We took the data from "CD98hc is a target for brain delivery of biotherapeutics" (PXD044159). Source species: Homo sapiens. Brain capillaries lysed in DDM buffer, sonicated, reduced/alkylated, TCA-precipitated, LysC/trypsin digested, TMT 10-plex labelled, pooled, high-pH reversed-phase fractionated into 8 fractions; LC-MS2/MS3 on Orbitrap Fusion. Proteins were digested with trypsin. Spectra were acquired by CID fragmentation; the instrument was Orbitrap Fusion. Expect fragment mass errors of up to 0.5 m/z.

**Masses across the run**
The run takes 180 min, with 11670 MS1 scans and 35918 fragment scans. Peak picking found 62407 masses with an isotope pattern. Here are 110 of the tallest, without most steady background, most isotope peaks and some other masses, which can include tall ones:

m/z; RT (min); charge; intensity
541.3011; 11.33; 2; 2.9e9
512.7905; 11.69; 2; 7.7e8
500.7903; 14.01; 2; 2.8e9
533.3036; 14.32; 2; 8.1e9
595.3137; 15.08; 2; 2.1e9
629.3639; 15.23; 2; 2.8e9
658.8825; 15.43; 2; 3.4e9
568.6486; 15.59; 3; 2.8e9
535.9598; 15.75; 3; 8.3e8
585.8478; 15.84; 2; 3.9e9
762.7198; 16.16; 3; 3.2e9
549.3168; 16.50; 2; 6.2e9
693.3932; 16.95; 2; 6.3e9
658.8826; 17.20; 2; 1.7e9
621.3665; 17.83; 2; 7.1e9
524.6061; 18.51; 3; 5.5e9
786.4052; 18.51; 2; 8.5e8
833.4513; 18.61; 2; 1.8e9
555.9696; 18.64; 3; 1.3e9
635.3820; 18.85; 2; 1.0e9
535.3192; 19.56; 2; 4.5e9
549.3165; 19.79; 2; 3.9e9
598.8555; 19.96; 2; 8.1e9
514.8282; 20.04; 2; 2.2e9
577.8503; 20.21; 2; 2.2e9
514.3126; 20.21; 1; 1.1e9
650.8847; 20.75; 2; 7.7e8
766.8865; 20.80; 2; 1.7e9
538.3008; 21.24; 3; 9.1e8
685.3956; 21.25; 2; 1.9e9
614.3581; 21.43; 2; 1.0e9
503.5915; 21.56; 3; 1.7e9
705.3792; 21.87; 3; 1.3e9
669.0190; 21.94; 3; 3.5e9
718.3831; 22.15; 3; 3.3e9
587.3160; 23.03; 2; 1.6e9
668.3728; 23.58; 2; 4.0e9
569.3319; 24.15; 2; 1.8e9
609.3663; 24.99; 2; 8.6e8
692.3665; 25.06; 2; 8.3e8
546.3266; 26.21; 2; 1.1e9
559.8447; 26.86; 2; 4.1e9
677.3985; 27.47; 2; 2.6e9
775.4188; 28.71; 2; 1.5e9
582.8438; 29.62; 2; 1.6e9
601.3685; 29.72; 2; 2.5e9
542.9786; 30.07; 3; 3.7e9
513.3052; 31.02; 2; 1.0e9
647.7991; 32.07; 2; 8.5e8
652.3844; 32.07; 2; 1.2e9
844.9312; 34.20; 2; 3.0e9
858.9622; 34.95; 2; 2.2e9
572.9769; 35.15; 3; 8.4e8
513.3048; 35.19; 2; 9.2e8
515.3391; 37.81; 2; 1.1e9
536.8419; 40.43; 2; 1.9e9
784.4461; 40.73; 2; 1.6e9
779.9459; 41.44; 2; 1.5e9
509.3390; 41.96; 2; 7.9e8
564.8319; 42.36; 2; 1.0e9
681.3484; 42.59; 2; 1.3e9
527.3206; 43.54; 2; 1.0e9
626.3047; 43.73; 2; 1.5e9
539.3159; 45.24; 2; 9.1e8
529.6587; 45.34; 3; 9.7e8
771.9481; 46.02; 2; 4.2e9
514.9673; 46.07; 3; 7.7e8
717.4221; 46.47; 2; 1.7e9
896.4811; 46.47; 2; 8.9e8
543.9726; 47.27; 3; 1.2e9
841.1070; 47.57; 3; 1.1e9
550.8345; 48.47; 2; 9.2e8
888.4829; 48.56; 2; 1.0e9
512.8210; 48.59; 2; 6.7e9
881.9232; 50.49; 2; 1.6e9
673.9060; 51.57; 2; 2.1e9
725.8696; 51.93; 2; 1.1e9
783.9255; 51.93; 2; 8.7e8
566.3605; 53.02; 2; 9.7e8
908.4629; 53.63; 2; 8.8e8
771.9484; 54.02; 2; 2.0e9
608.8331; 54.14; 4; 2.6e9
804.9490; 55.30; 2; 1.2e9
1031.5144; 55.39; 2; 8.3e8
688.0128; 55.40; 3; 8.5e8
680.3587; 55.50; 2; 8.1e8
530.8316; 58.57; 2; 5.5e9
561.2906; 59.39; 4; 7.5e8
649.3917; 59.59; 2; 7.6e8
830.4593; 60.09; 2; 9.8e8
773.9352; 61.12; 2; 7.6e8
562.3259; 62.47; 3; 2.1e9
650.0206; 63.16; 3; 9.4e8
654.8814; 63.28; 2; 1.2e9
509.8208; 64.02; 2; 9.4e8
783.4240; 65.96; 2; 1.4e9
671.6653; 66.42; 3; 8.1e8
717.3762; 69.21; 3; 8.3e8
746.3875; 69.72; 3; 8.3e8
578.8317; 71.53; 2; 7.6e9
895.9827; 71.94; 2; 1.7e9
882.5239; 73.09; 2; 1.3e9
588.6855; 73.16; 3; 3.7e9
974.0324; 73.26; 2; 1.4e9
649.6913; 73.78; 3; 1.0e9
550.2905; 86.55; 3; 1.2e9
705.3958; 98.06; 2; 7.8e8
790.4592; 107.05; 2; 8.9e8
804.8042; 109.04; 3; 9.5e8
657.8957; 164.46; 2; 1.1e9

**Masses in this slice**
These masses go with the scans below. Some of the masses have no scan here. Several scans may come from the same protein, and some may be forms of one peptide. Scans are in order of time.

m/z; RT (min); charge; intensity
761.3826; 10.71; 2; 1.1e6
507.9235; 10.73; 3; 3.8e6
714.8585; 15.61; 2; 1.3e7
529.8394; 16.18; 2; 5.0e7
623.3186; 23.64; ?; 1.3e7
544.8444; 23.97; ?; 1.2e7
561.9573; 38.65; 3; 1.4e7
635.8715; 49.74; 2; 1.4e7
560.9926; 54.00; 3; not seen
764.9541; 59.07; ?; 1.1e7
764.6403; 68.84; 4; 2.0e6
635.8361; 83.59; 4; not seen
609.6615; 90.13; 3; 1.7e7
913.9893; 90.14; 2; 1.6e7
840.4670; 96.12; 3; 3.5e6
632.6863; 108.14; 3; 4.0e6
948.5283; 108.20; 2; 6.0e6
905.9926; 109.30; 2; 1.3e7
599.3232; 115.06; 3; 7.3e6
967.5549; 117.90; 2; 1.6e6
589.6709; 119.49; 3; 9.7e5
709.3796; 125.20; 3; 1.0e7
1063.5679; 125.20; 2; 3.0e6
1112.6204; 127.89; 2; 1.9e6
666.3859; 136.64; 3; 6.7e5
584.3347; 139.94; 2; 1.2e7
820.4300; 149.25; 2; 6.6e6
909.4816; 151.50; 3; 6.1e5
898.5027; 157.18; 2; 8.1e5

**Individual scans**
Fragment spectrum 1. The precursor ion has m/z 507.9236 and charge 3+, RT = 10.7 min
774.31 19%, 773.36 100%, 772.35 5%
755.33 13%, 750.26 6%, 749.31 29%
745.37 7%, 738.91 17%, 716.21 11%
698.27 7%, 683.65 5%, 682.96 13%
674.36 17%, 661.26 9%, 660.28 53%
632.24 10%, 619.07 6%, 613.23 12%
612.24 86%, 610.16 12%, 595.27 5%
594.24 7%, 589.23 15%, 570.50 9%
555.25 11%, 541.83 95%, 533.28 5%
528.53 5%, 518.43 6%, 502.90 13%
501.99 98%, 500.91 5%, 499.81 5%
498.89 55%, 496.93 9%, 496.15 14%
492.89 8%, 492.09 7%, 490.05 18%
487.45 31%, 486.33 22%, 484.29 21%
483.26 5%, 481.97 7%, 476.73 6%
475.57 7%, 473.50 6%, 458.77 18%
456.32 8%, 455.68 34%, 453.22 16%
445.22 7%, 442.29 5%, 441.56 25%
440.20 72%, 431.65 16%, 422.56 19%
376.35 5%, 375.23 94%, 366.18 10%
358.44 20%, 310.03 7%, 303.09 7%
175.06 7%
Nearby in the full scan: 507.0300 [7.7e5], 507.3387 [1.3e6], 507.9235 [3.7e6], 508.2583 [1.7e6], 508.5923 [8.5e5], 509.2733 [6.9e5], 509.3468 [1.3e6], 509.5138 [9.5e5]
Matches:
1. (tmt)-MGNGALHGDHQR, probability 99%
Source protein: Complement C1q tumor necrosis factor-related protein 3 (C1QTNF3, Q9BXJ4)
Peak identities: y1 175.06, y2 303.09, y6-H2O^2 366.18, y6^2 375.23, y7^2 431.65, y3 440.20, b7^2 455.68, b8^2 484.29, precursor-H2O^3 501.99, b9^2 541.83, y4 555.25, b4 589.23, y5-H2O 594.24, b10^2 610.16, y5 612.24, y5+i 613.23, b5 660.28, b5+i 661.26, b11^2 674.36, y6 749.31, y6+i 750.26, b6-H2O 755.33, b6 773.36, b6+i 774.31

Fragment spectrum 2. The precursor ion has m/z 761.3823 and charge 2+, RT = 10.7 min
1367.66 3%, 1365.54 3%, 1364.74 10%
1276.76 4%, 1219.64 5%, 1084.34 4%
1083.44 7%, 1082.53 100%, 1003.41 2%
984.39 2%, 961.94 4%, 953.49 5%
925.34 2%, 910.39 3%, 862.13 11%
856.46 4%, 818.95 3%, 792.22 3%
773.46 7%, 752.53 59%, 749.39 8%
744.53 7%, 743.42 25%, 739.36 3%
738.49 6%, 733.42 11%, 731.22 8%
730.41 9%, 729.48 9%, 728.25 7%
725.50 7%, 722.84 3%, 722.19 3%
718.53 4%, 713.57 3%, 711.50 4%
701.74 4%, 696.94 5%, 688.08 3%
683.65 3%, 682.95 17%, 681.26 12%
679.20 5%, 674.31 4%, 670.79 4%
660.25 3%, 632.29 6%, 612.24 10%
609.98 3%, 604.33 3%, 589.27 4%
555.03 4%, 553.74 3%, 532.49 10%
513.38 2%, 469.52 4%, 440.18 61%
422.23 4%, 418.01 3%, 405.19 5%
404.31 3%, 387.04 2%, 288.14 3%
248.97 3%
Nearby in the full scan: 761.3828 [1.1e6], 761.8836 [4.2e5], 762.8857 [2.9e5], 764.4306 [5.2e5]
The same neutral mass as scan 1, at another charge and at about the same time. Shared peaks include scan 1's b4, b5, b6, y3, y5 and y6.
Matches:
1. (tmt)-MGNGALHGDHQR, probability 99%
Source protein: Complement C1q tumor necrosis factor-related protein 3 (C1QTNF3, Q9BXJ4)
Peak identities: y3-H2O 422.23, y3 440.18, b3 532.49, b4 589.27, y5 612.24, a5 632.29, b5 660.25, y6 749.39, precursor-H2O^2 752.53, b6 773.46, b7 910.39, b9 1082.53, b9+i 1083.44, b10 1219.64

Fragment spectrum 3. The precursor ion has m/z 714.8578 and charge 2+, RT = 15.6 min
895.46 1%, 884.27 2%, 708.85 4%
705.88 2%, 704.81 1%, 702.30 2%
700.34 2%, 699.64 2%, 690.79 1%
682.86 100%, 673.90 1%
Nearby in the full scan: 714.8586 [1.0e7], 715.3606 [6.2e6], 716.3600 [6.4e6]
Matches:
1. (tmt)-QVM(ox)YQQSSGR, probability 60%
Source protein: Mammalian ependymin-related protein 1 (EPDR1, Q9UM22), if the peptide is right
Peak identities: none

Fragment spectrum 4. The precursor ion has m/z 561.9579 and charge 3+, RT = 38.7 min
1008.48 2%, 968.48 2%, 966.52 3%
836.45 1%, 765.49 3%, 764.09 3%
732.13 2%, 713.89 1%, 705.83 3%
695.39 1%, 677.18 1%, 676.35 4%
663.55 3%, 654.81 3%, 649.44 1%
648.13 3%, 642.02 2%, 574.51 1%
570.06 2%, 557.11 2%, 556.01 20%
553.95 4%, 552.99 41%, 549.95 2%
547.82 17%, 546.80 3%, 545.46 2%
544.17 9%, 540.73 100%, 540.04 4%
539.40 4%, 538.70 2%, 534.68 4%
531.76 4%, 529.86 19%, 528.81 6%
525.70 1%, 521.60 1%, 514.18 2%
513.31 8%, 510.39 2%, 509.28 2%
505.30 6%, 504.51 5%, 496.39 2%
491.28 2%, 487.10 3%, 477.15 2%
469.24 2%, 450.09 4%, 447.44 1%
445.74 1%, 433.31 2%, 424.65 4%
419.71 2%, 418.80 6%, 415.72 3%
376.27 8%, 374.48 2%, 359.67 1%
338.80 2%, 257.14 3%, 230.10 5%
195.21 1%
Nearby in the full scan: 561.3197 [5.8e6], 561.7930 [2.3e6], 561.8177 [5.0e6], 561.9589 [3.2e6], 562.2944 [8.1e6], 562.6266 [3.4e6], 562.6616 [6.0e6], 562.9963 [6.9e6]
Matches:
1. (tmt)-GDVM(ox)VTC(cam)YHK(tmt), probability 90%
Source protein: Tensin-2 (TNS2, Q63HR2)
Peak identities: y3^2 338.80, y1 376.27, y4^2 418.80, y5^2 469.24, y2 513.31, y2+i 514.18, precursor-H2O^3 556.01, b9^2 654.81, y3 676.35, y3+i 677.18

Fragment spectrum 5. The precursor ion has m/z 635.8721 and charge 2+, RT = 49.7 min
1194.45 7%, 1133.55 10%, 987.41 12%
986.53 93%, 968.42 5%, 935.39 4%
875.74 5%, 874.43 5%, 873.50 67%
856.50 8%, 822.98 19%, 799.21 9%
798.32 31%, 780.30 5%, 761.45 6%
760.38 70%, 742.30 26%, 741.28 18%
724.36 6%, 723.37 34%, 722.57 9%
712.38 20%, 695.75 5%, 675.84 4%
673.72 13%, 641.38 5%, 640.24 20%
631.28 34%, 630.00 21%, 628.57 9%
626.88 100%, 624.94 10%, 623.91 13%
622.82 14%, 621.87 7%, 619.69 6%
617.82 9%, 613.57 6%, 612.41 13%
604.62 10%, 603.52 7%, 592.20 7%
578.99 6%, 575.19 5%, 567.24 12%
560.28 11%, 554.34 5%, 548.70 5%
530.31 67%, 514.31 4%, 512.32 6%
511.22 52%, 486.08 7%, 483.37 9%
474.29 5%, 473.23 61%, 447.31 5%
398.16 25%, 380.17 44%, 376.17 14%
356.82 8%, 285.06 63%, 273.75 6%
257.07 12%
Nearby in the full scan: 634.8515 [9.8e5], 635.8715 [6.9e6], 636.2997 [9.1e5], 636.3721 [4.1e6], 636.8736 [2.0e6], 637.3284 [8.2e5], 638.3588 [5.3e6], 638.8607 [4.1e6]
Matches:
1. HFLIETGPK(tmt), probability 99%
Source protein: Tensin-2 (TNS2, Q63HR2)
Peak identities: a2 257.07, b2 285.06, y1 376.17, b3-H2O 380.17, b3 398.16, y2 473.23, y2+i 474.29, b4 511.22, y3 530.31, y8^2 567.24, precursor-H2O^2 626.88, y4 631.28, b5 640.24, b5+i 641.38, b6-H2O 723.37, b6-H2O+i 724.36, b6 741.28, y5-H2O 742.30, y5 760.38, y5+i 761.45, b7-H2O 780.30, b7 798.32, b7+i 799.21, y6-NH3 856.50, y6 873.50, y6+i 874.43, y7 986.53, y7+i 987.41, y8 1133.55

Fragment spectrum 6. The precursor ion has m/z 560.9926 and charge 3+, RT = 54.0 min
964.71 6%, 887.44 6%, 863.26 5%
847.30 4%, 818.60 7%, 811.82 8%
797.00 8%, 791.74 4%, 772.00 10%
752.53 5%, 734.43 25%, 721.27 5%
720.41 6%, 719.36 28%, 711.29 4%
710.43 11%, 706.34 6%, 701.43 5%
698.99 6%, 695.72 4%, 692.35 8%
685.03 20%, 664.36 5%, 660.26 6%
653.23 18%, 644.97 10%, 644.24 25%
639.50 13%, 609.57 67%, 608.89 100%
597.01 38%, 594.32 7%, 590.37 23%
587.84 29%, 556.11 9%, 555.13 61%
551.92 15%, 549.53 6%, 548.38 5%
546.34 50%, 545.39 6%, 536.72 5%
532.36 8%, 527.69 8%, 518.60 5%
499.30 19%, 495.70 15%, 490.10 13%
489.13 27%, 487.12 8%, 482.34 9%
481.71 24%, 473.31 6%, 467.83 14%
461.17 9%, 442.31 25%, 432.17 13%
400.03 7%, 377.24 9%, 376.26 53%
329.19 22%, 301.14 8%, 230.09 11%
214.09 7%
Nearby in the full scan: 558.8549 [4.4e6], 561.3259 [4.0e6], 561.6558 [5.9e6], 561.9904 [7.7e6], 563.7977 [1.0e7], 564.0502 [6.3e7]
Matches:
1. (tmt)-DNENLYITIK(tmt), probability 70%
Source protein: Serine-protein kinase ATM (ATM, Q13315), if the peptide is right
Peak identities: y1 376.26, y1+i 377.24, y2 489.13, b7^2 546.34, precursor-H2O^3 555.13, b8-H2O^2 587.84, y3 590.37, b8^2 597.01, b9-H2O^2 644.24, b9^2 653.23

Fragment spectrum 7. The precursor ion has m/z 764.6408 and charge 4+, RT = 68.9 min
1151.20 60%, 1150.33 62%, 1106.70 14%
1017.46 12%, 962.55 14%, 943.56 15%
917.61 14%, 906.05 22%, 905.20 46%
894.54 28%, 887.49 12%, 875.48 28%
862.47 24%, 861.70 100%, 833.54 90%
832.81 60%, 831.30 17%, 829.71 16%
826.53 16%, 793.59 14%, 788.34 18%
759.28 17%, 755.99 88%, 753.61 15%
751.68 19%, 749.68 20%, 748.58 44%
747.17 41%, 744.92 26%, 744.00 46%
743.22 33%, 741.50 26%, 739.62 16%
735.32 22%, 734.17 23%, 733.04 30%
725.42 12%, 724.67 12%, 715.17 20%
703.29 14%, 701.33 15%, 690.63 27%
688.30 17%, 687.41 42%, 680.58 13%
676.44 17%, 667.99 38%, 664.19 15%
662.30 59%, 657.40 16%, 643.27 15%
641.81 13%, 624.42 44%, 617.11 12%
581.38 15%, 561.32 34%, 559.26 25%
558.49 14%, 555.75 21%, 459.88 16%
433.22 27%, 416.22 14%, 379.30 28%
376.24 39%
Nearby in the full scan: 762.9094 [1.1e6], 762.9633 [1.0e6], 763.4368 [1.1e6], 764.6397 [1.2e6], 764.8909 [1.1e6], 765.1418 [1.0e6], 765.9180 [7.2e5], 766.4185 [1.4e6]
Matches:
1. (tmt)-DAPC(cam)SASSELSGPSTPLHTSSPVQGK(tmt), probability 90%
Source protein: Tensin-2 (TNS2, Q63HR2)
Peak identities: y1 376.24, y5^2 379.30, y2 433.22, y3 561.32, b14^2 788.34, b6 831.30, y14^2 832.81, y15^2 861.70, b16^2 887.49, y16^2 905.20, b20^2 1106.70, b21^2 1150.33

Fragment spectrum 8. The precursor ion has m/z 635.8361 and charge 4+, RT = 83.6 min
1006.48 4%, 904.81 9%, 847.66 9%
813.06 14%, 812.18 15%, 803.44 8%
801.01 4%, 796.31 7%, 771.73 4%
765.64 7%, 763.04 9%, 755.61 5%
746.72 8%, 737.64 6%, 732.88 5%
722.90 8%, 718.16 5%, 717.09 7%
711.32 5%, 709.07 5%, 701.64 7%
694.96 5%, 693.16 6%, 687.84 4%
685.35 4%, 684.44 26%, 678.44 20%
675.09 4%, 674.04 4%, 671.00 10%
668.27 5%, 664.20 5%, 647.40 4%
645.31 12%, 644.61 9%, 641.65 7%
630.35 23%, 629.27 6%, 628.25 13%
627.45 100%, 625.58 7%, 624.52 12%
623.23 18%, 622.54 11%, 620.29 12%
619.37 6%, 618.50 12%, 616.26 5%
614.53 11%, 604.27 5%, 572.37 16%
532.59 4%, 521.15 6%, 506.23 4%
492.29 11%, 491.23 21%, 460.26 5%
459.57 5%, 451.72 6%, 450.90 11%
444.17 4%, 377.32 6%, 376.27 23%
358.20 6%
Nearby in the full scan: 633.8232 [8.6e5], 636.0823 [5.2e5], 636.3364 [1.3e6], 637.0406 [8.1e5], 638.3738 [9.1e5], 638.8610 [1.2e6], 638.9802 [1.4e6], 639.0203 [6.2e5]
Matches: unknown

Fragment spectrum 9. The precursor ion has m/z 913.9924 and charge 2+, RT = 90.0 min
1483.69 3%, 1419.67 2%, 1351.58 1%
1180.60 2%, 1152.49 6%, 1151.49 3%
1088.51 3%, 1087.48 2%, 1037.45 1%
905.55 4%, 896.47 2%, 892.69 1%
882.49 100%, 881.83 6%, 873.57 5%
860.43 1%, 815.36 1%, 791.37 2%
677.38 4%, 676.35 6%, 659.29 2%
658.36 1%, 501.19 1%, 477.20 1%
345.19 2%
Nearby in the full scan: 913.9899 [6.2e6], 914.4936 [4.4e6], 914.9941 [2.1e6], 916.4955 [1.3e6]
Matches:
1. (tmt)-DGVM(ox)FQIDQATK(tmt), probability 90%
Source protein: Mammalian ependymin-related protein 1 (EPDR1, Q9UM22)
Peak identities: b1 345.19, y2 477.20, b3 501.19, y4-H2O 658.36, y4-NH3 659.29, y4 676.35, y4+i 677.38, y5 791.37, b8 1151.49

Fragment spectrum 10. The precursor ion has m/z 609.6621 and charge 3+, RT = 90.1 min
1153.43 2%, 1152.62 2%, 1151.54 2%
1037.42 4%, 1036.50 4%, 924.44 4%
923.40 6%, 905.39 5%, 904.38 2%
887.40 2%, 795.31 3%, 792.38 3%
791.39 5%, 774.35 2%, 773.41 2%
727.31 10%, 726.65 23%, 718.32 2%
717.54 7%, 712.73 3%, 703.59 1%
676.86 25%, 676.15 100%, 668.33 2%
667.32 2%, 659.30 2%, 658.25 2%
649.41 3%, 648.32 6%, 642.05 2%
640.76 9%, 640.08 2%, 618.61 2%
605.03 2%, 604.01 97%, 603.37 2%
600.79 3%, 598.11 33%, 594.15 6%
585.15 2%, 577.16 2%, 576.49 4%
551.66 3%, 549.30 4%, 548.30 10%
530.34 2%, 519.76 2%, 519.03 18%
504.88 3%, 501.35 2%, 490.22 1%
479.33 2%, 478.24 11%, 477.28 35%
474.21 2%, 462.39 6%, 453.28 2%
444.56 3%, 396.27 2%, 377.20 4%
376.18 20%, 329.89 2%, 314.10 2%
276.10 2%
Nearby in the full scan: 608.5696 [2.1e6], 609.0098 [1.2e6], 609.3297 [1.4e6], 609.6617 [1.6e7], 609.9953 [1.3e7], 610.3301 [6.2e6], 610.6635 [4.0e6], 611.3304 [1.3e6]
The same neutral mass as scan 9, in a different charge state and at about the same time. The peaks in common include scan 9's b8, y2 and y5.
Matches:
1. (tmt)-DGVM(ox)FQIDQATK(tmt), probability 99%
Source protein: Mammalian ependymin-related protein 1 (EPDR1, Q9UM22)
Peak identities: y1 376.18, y1+i 377.20, b6^2 462.39, y2 477.28, y2+i 478.24, b7^2 519.03, y3 548.30, y3+i 549.30, b8^2 576.49, precursor-H2O^3 604.01, b9^2 640.76, b4 648.32, b4+i 649.41, b10^2 676.15, b11^2 726.65, y5 791.39, b5 795.31, b6-H2O 905.39, b6 923.40, b6+i 924.44, b7 1036.50, b8 1151.54

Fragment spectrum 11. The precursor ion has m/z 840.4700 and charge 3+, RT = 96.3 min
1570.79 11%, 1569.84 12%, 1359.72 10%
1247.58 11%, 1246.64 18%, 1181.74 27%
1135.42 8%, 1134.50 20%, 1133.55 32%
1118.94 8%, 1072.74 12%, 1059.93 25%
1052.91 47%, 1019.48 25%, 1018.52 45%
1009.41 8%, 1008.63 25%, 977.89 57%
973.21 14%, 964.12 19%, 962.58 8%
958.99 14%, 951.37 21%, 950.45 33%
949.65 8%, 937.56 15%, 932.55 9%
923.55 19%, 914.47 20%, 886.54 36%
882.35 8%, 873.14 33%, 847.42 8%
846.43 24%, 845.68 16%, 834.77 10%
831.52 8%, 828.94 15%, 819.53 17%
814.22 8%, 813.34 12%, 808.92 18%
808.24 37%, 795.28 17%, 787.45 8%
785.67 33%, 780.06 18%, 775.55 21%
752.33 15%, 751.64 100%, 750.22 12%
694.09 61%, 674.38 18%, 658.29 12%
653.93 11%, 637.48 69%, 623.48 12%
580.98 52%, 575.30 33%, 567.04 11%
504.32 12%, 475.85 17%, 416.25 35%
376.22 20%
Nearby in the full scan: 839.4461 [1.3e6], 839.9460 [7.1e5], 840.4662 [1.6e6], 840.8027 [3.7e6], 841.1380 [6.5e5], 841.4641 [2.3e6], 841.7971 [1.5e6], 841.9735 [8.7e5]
Matches:
1. (tmt)-ADPAAASHPLLLN(deam)GDATVAQK(tmt), probability 98%
Source protein: Interferon-induced GTP-binding protein Mx1 (MX1, P20591)
Peak identities: y1 376.22, b2 416.25, b8^2 475.85, y2 504.32, y3 575.30, b10^2 580.98, b11^2 637.48, y4 674.38, b12^2 694.09, b13^2 751.64, y5 775.55, b14^2 780.06, y13^2 785.67, b7-H2O 795.28, b7 813.34, b7+i 814.22, precursor-H2O^3 834.77, y6 846.43, y6+i 847.42, b16^2 873.14, b17-H2O^2 914.47, b17^2 923.55, b8 950.45, b8+i 951.37, b18-H2O^2 964.12, b18^2 973.21, b19^2 1008.63, y8 1018.52, y8+i 1019.48, y19^2 1052.91, b20^2 1072.74, y9 1133.55, y9+i 1134.50, y10 1246.64, y10+i 1247.58, y11 1359.72, y13 1569.84, y13+i 1570.79

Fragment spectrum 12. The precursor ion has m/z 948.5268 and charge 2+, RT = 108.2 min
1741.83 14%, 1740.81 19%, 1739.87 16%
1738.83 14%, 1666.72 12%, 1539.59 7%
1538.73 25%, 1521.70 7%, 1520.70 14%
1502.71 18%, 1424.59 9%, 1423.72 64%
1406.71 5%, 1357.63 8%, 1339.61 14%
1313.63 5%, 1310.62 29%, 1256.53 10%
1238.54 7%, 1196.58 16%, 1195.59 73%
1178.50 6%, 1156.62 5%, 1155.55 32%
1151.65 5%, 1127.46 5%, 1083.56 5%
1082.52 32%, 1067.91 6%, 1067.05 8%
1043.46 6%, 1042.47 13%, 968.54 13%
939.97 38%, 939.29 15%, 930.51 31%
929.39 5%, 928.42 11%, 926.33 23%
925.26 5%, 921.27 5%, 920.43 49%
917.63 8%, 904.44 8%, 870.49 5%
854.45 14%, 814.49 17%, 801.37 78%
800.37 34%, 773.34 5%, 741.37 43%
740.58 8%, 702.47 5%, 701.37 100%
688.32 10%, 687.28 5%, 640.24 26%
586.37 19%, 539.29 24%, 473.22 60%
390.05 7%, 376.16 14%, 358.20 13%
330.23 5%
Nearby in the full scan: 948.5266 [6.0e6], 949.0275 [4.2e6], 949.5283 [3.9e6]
Matches:
1. (tmt)-QDLDINNITTYK(tmt), probability 99%
Source protein: Calbindin (CALB1, P05937)
Peak identities: a1 330.23, b1 358.20, y1 376.16, b2 473.22, y2 539.29, b3 586.37, y3 640.24, b4 701.37, b4+i 702.47, y4 741.37, b5 814.49, y5 854.45, b6 928.42, b6+i 929.39, precursor-H2O^2 939.29, y6 968.54, b7 1042.47, b7+i 1043.46, y7 1082.52, y7+i 1083.56, b8 1155.55, b8+i 1156.62, y8-NH3 1178.50, y8 1195.59, y8+i 1196.58, b9-H2O 1238.54, b9 1256.53, y9 1310.62, b10-H2O 1339.61, b10 1357.63, y10-NH3 1406.71, y10 1423.72, y10+i 1424.59, b11-H2O 1502.71, b11 1520.70, y11 1538.73, y11+i 1539.59

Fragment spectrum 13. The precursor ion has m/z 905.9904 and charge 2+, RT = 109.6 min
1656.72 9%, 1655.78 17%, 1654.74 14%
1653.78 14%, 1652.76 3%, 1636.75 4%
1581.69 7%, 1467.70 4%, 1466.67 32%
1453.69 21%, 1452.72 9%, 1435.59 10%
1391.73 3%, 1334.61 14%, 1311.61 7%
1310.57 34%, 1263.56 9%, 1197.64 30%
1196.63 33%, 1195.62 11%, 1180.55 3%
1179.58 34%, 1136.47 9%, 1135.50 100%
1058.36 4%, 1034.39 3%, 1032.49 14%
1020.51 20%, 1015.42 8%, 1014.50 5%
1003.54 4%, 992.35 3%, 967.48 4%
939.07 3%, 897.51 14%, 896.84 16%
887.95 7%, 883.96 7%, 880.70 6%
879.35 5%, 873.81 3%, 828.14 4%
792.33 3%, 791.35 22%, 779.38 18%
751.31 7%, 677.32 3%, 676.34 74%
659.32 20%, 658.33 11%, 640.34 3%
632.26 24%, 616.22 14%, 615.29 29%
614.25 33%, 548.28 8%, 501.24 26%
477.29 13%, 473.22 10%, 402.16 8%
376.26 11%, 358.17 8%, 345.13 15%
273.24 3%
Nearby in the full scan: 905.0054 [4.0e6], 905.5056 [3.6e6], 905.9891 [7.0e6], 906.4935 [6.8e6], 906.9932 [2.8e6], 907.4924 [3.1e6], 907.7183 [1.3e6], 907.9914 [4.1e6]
Against scan 10, this peptide measures about 16.00 Da lighter. The peaks in common include that scan's y1, y2, y3 and y5. Shifted by that mass: that scan's b4 to 632.26, b5 to 779.38, b7 to 1020.51, b8 to 1135.50.
Matches:
1. (tmt)-DGVMFQIDQATK(tmt), probability 99%
Source protein: Mammalian ependymin-related protein 1 (EPDR1, Q9UM22)
Peak identities: b1 345.13, y1-H2O 358.17, y1 376.26, b2 402.16, a3 473.22, y2 477.29, b3 501.24, y3 548.28, b4-H2O 614.25, b4 632.26, y4-H2O 658.33, y4-NH3 659.32, y4 676.34, y4+i 677.32, a5 751.31, b5 779.38, y5 791.35, y5+i 792.33, a6 879.35, precursor-H2O^2 896.84, b7-NH3 1003.54, y7-H2O 1014.50, y7-NH3 1015.42, b7 1020.51, y7 1032.49, b8 1135.50, b8+i 1136.47, y8 1179.58, y8+i 1180.55, b9 1263.56, y9 1310.57, y9+i 1311.61, b10 1334.61, y10-H2O 1391.73, b11 1435.59, y11 1466.67, y11+i 1467.70

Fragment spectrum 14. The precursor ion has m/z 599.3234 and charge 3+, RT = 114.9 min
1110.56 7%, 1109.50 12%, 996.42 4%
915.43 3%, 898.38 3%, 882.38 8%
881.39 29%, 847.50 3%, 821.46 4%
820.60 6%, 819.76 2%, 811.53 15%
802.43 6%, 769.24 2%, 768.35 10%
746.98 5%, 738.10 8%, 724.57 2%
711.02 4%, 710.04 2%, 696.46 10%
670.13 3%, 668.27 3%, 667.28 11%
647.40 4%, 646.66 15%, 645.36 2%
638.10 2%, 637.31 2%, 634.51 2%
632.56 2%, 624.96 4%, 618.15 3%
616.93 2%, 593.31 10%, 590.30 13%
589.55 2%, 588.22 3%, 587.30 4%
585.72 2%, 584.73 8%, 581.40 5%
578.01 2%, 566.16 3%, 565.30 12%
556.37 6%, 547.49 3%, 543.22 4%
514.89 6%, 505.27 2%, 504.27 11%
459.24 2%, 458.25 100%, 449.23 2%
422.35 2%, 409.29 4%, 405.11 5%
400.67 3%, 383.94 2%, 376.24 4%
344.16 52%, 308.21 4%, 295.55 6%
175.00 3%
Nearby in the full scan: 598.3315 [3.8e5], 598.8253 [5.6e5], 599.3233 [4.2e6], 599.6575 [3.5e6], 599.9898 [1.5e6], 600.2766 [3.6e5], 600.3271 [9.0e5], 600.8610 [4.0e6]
Matches:
1. (tmt)-RWDLDLTYVTER, probability 99%
Source protein: Tensin-2 (TNS2, Q63HR2)
Peak identities: y1 175.00, b3^2 344.16, b4^2 400.67, y3 405.11, b5^2 458.25, y4 504.27, y4+i 505.27, b6^2 514.89, b7^2 565.30, precursor-H2O^3 593.31, b8^2 646.66, y5 667.28, y5+i 668.27, b9^2 696.46, b10^2 746.98, y6 768.35, y6+i 769.24, b11^2 811.53, y7 881.39, y7+i 882.38, b5-NH3 898.38, b5 915.43, y8 996.42, y9 1109.50, y9+i 1110.56

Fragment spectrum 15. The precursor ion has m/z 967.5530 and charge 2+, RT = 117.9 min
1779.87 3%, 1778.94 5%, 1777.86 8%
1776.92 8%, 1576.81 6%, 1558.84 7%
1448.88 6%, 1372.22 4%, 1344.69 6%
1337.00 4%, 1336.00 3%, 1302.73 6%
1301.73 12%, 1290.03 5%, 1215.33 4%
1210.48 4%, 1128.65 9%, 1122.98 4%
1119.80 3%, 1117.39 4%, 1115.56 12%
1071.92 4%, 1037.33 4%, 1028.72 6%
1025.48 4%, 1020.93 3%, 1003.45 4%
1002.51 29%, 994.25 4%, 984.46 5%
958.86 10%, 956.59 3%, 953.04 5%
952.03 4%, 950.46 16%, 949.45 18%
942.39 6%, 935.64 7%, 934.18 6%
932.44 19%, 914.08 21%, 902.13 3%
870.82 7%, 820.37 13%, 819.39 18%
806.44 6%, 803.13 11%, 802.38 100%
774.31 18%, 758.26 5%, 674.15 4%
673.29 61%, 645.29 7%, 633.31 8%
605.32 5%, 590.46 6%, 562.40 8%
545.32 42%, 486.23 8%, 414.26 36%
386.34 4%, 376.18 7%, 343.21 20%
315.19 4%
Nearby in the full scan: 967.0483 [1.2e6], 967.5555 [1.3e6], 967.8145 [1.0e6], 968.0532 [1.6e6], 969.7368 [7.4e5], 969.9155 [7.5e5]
Matches:
1. (tmt)-QQFGELPVSETLK(tmt), probability 99%
Source protein: Collagen alpha-6(IV) chain (COL4A6, Q14031)
Peak identities: y1 376.18, b2 486.23, y3 590.46, a3 605.32, b3 633.31, b4-NH3 673.29, b4-NH3+i 674.15, b5-NH3 802.38, y5 806.44, b5 819.39, b6 932.44, y7-H2O 984.46, y7 1002.51, y7+i 1003.45, y8 1115.56, b8 1128.65, y10 1301.73, y10+i 1302.73, b10 1344.69, y11 1448.88, y12 1576.81

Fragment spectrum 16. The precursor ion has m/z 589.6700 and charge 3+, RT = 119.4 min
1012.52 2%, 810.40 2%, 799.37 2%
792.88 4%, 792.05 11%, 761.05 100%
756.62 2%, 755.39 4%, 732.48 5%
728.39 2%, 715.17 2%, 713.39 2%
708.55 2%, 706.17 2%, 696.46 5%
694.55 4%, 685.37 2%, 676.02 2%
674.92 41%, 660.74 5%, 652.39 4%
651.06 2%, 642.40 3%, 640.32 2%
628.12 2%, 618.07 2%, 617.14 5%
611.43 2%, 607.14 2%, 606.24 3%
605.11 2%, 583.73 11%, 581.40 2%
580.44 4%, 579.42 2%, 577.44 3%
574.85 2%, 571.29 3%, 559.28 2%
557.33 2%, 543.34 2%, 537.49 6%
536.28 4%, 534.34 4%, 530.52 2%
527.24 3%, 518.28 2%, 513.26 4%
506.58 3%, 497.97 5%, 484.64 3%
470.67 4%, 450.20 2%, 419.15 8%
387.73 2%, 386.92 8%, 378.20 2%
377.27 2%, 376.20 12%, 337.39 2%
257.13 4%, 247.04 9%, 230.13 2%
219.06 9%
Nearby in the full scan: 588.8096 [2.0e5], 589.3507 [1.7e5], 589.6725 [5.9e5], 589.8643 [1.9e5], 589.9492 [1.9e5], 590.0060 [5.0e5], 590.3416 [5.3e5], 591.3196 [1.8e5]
Matches:
1. FVGDPALVLNDIHK(tmt), probability 99%
Source protein: Dystroglycan 1 (DAG1, Q14118)
Peak identities: a2 219.06, b2 247.04, y2^2 257.13, y1 376.20, y1+i 377.27, b4 419.15, y2 513.26, y7^2 534.34, b11^2 571.29, precursor-H2O^3 583.73, y10^2 674.92, b13^2 696.46, y11^2 732.48, y12^2 761.05, y13^2 810.40

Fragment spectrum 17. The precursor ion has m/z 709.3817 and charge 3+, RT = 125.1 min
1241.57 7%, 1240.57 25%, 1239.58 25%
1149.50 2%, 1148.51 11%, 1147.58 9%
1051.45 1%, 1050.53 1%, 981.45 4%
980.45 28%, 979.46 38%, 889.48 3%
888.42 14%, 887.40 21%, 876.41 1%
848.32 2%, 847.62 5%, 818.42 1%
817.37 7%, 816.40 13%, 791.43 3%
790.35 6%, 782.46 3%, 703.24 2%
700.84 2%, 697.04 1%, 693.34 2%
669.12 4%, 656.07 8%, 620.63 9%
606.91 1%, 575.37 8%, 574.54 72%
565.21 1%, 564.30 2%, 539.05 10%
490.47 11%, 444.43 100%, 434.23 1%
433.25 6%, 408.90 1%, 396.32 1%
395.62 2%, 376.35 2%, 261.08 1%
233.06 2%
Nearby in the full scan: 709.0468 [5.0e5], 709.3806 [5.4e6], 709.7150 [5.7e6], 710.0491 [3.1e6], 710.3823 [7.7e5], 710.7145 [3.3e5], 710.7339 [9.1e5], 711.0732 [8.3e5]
Matches:
1. (tmt)-SLSEGLYPYPPEMGK(tmt), probability 99%
Source protein: Tensin-2 (TNS2, Q63HR2)
Peak identities: y1 376.35, y2 433.25, y2+i 434.23, y6^2 444.43, b7^2 490.47, b8^2 539.05, y3 564.30, y8^2 574.54, b9^2 620.63, y9^2 656.07, y4 693.34, y5 790.35, y5+i 791.43, b6 816.40, b6+i 817.37, b13^2 847.62, y6 887.40, y6+i 888.42, b7 979.46, b7+i 980.45, y7 1050.53, y8 1147.58, b9 1239.58, b9+i 1240.57

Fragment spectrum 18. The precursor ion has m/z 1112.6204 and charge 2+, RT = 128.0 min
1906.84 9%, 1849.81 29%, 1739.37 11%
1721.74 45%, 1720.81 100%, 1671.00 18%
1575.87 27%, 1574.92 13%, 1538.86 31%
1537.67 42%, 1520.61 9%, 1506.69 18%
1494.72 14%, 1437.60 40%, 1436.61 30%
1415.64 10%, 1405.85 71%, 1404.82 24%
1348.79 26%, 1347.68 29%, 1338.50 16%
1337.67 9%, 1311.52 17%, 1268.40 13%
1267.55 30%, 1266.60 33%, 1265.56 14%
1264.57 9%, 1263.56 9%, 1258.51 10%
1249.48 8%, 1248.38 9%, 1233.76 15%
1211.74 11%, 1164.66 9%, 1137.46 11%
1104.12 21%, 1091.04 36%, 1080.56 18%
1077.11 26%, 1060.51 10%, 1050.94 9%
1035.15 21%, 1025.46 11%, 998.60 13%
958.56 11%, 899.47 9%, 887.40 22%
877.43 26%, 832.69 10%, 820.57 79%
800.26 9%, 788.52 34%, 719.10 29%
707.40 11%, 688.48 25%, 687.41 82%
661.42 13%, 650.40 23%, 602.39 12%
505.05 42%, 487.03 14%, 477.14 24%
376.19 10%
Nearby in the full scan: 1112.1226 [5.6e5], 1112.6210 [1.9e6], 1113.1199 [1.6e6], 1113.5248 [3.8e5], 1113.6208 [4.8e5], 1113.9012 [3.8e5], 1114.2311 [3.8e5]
Matches:
1. (tmt)-EQYGLGPYEAVTPLTK(tmt), probability 99%
Source protein: TP53-binding protein 1 (TP53BP1, Q12888)
Peak identities: y1 376.19, y2 477.14, b2 487.03, b3 650.40, y4 687.41, y4+i 688.48, b4 707.40, y5 788.52, b5 820.57, b6 877.43, y6 887.40, y7 958.56, b8 1137.46, y9-NH3 1233.76, b9 1266.60, b9+i 1267.55, b10 1337.67, y10 1347.68, y10+i 1348.79, y11 1404.82, b11 1436.61, b12-NH3 1520.61, b12 1537.67, b12+i 1538.86, y13 1574.92

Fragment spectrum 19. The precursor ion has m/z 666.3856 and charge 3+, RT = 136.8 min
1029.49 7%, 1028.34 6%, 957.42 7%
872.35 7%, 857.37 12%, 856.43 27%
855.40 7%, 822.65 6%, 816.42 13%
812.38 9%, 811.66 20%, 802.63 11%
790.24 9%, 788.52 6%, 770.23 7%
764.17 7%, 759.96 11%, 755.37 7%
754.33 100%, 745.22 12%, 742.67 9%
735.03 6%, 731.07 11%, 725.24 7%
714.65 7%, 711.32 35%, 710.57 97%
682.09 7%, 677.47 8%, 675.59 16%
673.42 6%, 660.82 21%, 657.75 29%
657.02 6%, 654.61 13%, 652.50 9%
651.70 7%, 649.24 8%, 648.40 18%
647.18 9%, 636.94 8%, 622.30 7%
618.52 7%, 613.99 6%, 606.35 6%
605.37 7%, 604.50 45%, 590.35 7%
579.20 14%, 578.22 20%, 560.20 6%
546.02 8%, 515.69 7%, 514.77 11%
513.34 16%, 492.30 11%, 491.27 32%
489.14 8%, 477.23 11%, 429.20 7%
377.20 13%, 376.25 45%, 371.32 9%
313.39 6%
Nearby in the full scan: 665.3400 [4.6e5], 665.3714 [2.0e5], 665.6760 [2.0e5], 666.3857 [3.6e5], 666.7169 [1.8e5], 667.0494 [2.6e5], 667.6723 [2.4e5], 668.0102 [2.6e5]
Compared with scan 16, this peptide measures about 230.15 Da heavier. The peaks in common include that scan's y1 and y2. Moved by the same mass, divided by the ion's charge: scan 16's b13^2 to 811.66.
Matches:
1. (tmt)-FVGDPALVLN(deam)DIHK(tmt), probability 90%
Source protein: Dystroglycan 1 (DAG1, Q14118)
Peak identities: y4^2 371.32, y1 376.25, y11^3 489.14, y2 513.34, b8^2 514.77, b4 648.40, b4+i 649.24, y10^2 675.59, b11-H2O^2 677.47, b13^2 811.66, b6 816.42, y5 856.43, y5+i 857.37

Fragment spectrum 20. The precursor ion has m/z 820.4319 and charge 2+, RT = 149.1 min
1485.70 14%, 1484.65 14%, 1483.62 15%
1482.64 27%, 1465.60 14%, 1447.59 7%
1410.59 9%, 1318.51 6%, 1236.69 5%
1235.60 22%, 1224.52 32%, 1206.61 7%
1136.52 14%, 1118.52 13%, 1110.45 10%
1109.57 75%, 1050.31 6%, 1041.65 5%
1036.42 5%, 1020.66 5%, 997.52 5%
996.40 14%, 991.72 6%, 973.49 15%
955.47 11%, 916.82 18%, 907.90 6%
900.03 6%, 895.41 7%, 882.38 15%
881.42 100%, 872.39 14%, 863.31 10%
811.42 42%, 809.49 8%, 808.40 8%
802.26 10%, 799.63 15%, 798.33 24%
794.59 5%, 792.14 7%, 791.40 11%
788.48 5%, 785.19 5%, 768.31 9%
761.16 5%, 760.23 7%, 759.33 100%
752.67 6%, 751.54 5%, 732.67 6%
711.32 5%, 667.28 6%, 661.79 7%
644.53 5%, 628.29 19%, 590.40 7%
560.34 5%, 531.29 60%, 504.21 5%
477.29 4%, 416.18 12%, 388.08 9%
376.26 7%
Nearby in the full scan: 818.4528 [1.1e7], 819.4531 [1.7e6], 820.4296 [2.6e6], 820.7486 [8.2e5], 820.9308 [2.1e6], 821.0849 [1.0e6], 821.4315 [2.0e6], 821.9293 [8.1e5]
Relative to scan 14, the neutral mass is about 156.10 Da lighter. Recurring here: that scan's y4, y5, y6, y7, y8 and y9. Shifted by that mass: that scan's b5 to 759.33 (b4 here).
Matches:
1. (tmt)-WDLDLTYVTER, probability 99%
Source protein: Tensin-2 (TNS2, Q63HR2)
Peak identities: y3-NH3 or a1 388.08, b1 416.18, y4 504.21, b2 531.29, y5 667.28, b4 759.33, b4+i 760.23, y6 768.31, precursor-H2O^2 811.42, y7-H2O 863.31, b5 872.39, y7 881.42, y7+i 882.38, b6-H2O 955.47, b6 973.49, y8 996.40, y8+i 997.52, y9 1109.57, y9+i 1110.45, b7-H2O 1118.52, b7 1136.52, y10-H2O 1206.61, y10 1224.52, b8 1235.60, b8+i 1236.69, b10-H2O 1447.59, b10 1465.60

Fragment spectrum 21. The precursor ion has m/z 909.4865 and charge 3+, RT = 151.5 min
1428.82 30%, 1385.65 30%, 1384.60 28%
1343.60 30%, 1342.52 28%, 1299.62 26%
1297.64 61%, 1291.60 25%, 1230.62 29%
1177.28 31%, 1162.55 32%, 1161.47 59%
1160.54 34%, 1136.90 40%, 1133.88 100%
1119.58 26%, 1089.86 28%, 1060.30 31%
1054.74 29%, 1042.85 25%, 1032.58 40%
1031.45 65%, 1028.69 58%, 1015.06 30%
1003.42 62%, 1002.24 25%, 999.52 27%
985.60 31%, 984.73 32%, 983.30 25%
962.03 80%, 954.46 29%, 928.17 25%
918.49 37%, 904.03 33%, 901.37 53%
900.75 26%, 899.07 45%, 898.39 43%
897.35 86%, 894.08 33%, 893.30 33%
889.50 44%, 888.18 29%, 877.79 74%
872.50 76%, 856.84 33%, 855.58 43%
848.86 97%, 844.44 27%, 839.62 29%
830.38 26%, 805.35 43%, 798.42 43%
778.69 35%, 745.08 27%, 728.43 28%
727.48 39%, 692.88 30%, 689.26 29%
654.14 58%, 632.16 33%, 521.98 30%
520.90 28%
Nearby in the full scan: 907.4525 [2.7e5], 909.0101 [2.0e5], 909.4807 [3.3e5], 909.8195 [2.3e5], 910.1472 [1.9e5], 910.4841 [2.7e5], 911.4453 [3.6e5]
Matches:
1. (tmt)-AQNAIAGEGMGISHELITLEISSR, probability 90%
Source protein: Interferon-induced GTP-binding protein Mx1 (MX1, P20591)
Peak identities: y12^2 692.88, b5 727.48, b6 798.42, y7 805.35, b15-H2O^2 839.62, b15^2 848.86, b7 855.58, y8 918.49, y9 1031.45, y9+i 1032.58, y10 1160.54, y11 1297.64, b12 1342.52, y12 1384.60, y12+i 1385.65

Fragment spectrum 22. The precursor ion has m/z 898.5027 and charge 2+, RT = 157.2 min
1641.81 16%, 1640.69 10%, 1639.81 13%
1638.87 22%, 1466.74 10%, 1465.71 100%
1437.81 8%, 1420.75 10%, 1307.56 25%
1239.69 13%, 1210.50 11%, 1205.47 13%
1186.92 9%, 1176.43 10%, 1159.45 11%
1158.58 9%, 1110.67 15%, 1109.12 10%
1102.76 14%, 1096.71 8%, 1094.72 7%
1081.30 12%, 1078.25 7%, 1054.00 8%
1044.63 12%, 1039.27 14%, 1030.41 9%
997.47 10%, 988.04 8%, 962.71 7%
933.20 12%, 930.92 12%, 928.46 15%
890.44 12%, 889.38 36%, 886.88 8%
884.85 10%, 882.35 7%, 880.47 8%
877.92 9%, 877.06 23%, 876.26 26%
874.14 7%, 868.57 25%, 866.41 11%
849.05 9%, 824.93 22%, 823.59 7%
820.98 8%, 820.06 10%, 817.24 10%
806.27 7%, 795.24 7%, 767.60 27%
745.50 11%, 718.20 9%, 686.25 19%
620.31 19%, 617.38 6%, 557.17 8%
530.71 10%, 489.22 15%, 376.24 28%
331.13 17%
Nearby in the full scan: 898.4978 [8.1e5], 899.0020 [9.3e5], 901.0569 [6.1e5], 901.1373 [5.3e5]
Matches:
1. (tmt)-TPEELETFMLK(tmt), probability 99%
Source protein: Proton-coupled zinc antiporter SLC30A9, mitochondrial (SLC30A9, Q6PML9)
Peak identities: b1 331.13, y1 376.24, y2 489.22, b3 557.17, y3 620.31, b4 686.25, y5 868.57, precursor-H2O^2 889.38, b6 928.46, y6 997.47, y7 1110.67, b8-H2O 1158.58, b8 1176.43, y8 1239.69, b9 1307.56, b10 1420.75, y10 1465.71, y10+i 1466.74

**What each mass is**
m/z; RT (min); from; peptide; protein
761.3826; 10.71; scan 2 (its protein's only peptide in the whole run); (tmt)-MGNGALHGDHQR; C1QTNF3 (rests on one peptide)
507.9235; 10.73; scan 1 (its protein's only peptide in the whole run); (tmt)-MGNGALHGDHQR; C1QTNF3 (rests on one peptide)
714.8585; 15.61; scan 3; (tmt)-QVM(ox)YQQSSGR (uncertain); EPDR1, if the peptide is right
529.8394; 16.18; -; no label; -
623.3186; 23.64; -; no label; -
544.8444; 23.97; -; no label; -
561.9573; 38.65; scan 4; (tmt)-GDVM(ox)VTC(cam)YHK(tmt); TNS2
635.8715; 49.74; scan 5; HFLIETGPK(tmt); TNS2
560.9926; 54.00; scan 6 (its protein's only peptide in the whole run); (tmt)-DNENLYITIK(tmt) (uncertain); ATM, if the peptide is right (rests on one peptide)
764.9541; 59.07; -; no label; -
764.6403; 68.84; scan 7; (tmt)-DAPC(cam)SASSELSGPSTPLHTSSPVQGK(tmt); TNS2
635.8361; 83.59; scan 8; no label; -
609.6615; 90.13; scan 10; (tmt)-DGVM(ox)FQIDQATK(tmt); EPDR1
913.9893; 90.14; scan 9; (tmt)-DGVM(ox)FQIDQATK(tmt); EPDR1
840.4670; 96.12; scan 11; (tmt)-ADPAAASHPLLLN(deam)GDATVAQK(tmt); MX1
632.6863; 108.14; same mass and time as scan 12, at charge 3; (tmt)-QDLDINNITTYK(tmt); CALB1
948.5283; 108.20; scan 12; (tmt)-QDLDINNITTYK(tmt); CALB1
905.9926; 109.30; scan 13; (tmt)-DGVMFQIDQATK(tmt); EPDR1
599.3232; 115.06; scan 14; (tmt)-RWDLDLTYVTER; TNS2
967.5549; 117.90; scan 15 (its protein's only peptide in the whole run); (tmt)-QQFGELPVSETLK(tmt); COL4A6 (rests on one peptide)
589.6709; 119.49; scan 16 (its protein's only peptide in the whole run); FVGDPALVLNDIHK(tmt); DAG1 (rests on one peptide)
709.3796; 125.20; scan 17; (tmt)-SLSEGLYPYPPEMGK(tmt); TNS2
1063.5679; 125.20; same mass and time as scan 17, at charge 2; (tmt)-SLSEGLYPYPPEMGK(tmt); TNS2
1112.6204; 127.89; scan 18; (tmt)-EQYGLGPYEAVTPLTK(tmt); TP53BP1
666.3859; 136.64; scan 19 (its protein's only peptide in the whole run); (tmt)-FVGDPALVLN(deam)DIHK(tmt); DAG1 (rests on one peptide)
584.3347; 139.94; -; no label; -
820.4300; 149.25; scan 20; (tmt)-WDLDLTYVTER; TNS2
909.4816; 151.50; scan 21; (tmt)-AQNAIAGEGMGISHELITLEISSR; MX1
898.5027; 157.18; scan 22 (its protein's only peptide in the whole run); (tmt)-TPEELETFMLK(tmt); SLC30A9 (rests on one peptide)

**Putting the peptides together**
- Scans 4, 5, 7, 14, 17 and 20: 6 peptides of Tensin-2 (TNS2, Q63HR2). These scans cover residues 128-139, 362-371, 646-660, 896-921 and 1201-1209 of its 1409 residues.
- Scans 11 and 21: 2 peptides of Interferon-induced GTP-binding protein Mx1 (MX1, P20591). These scans cover residues 11-31 and 146-169 of its 662 residues.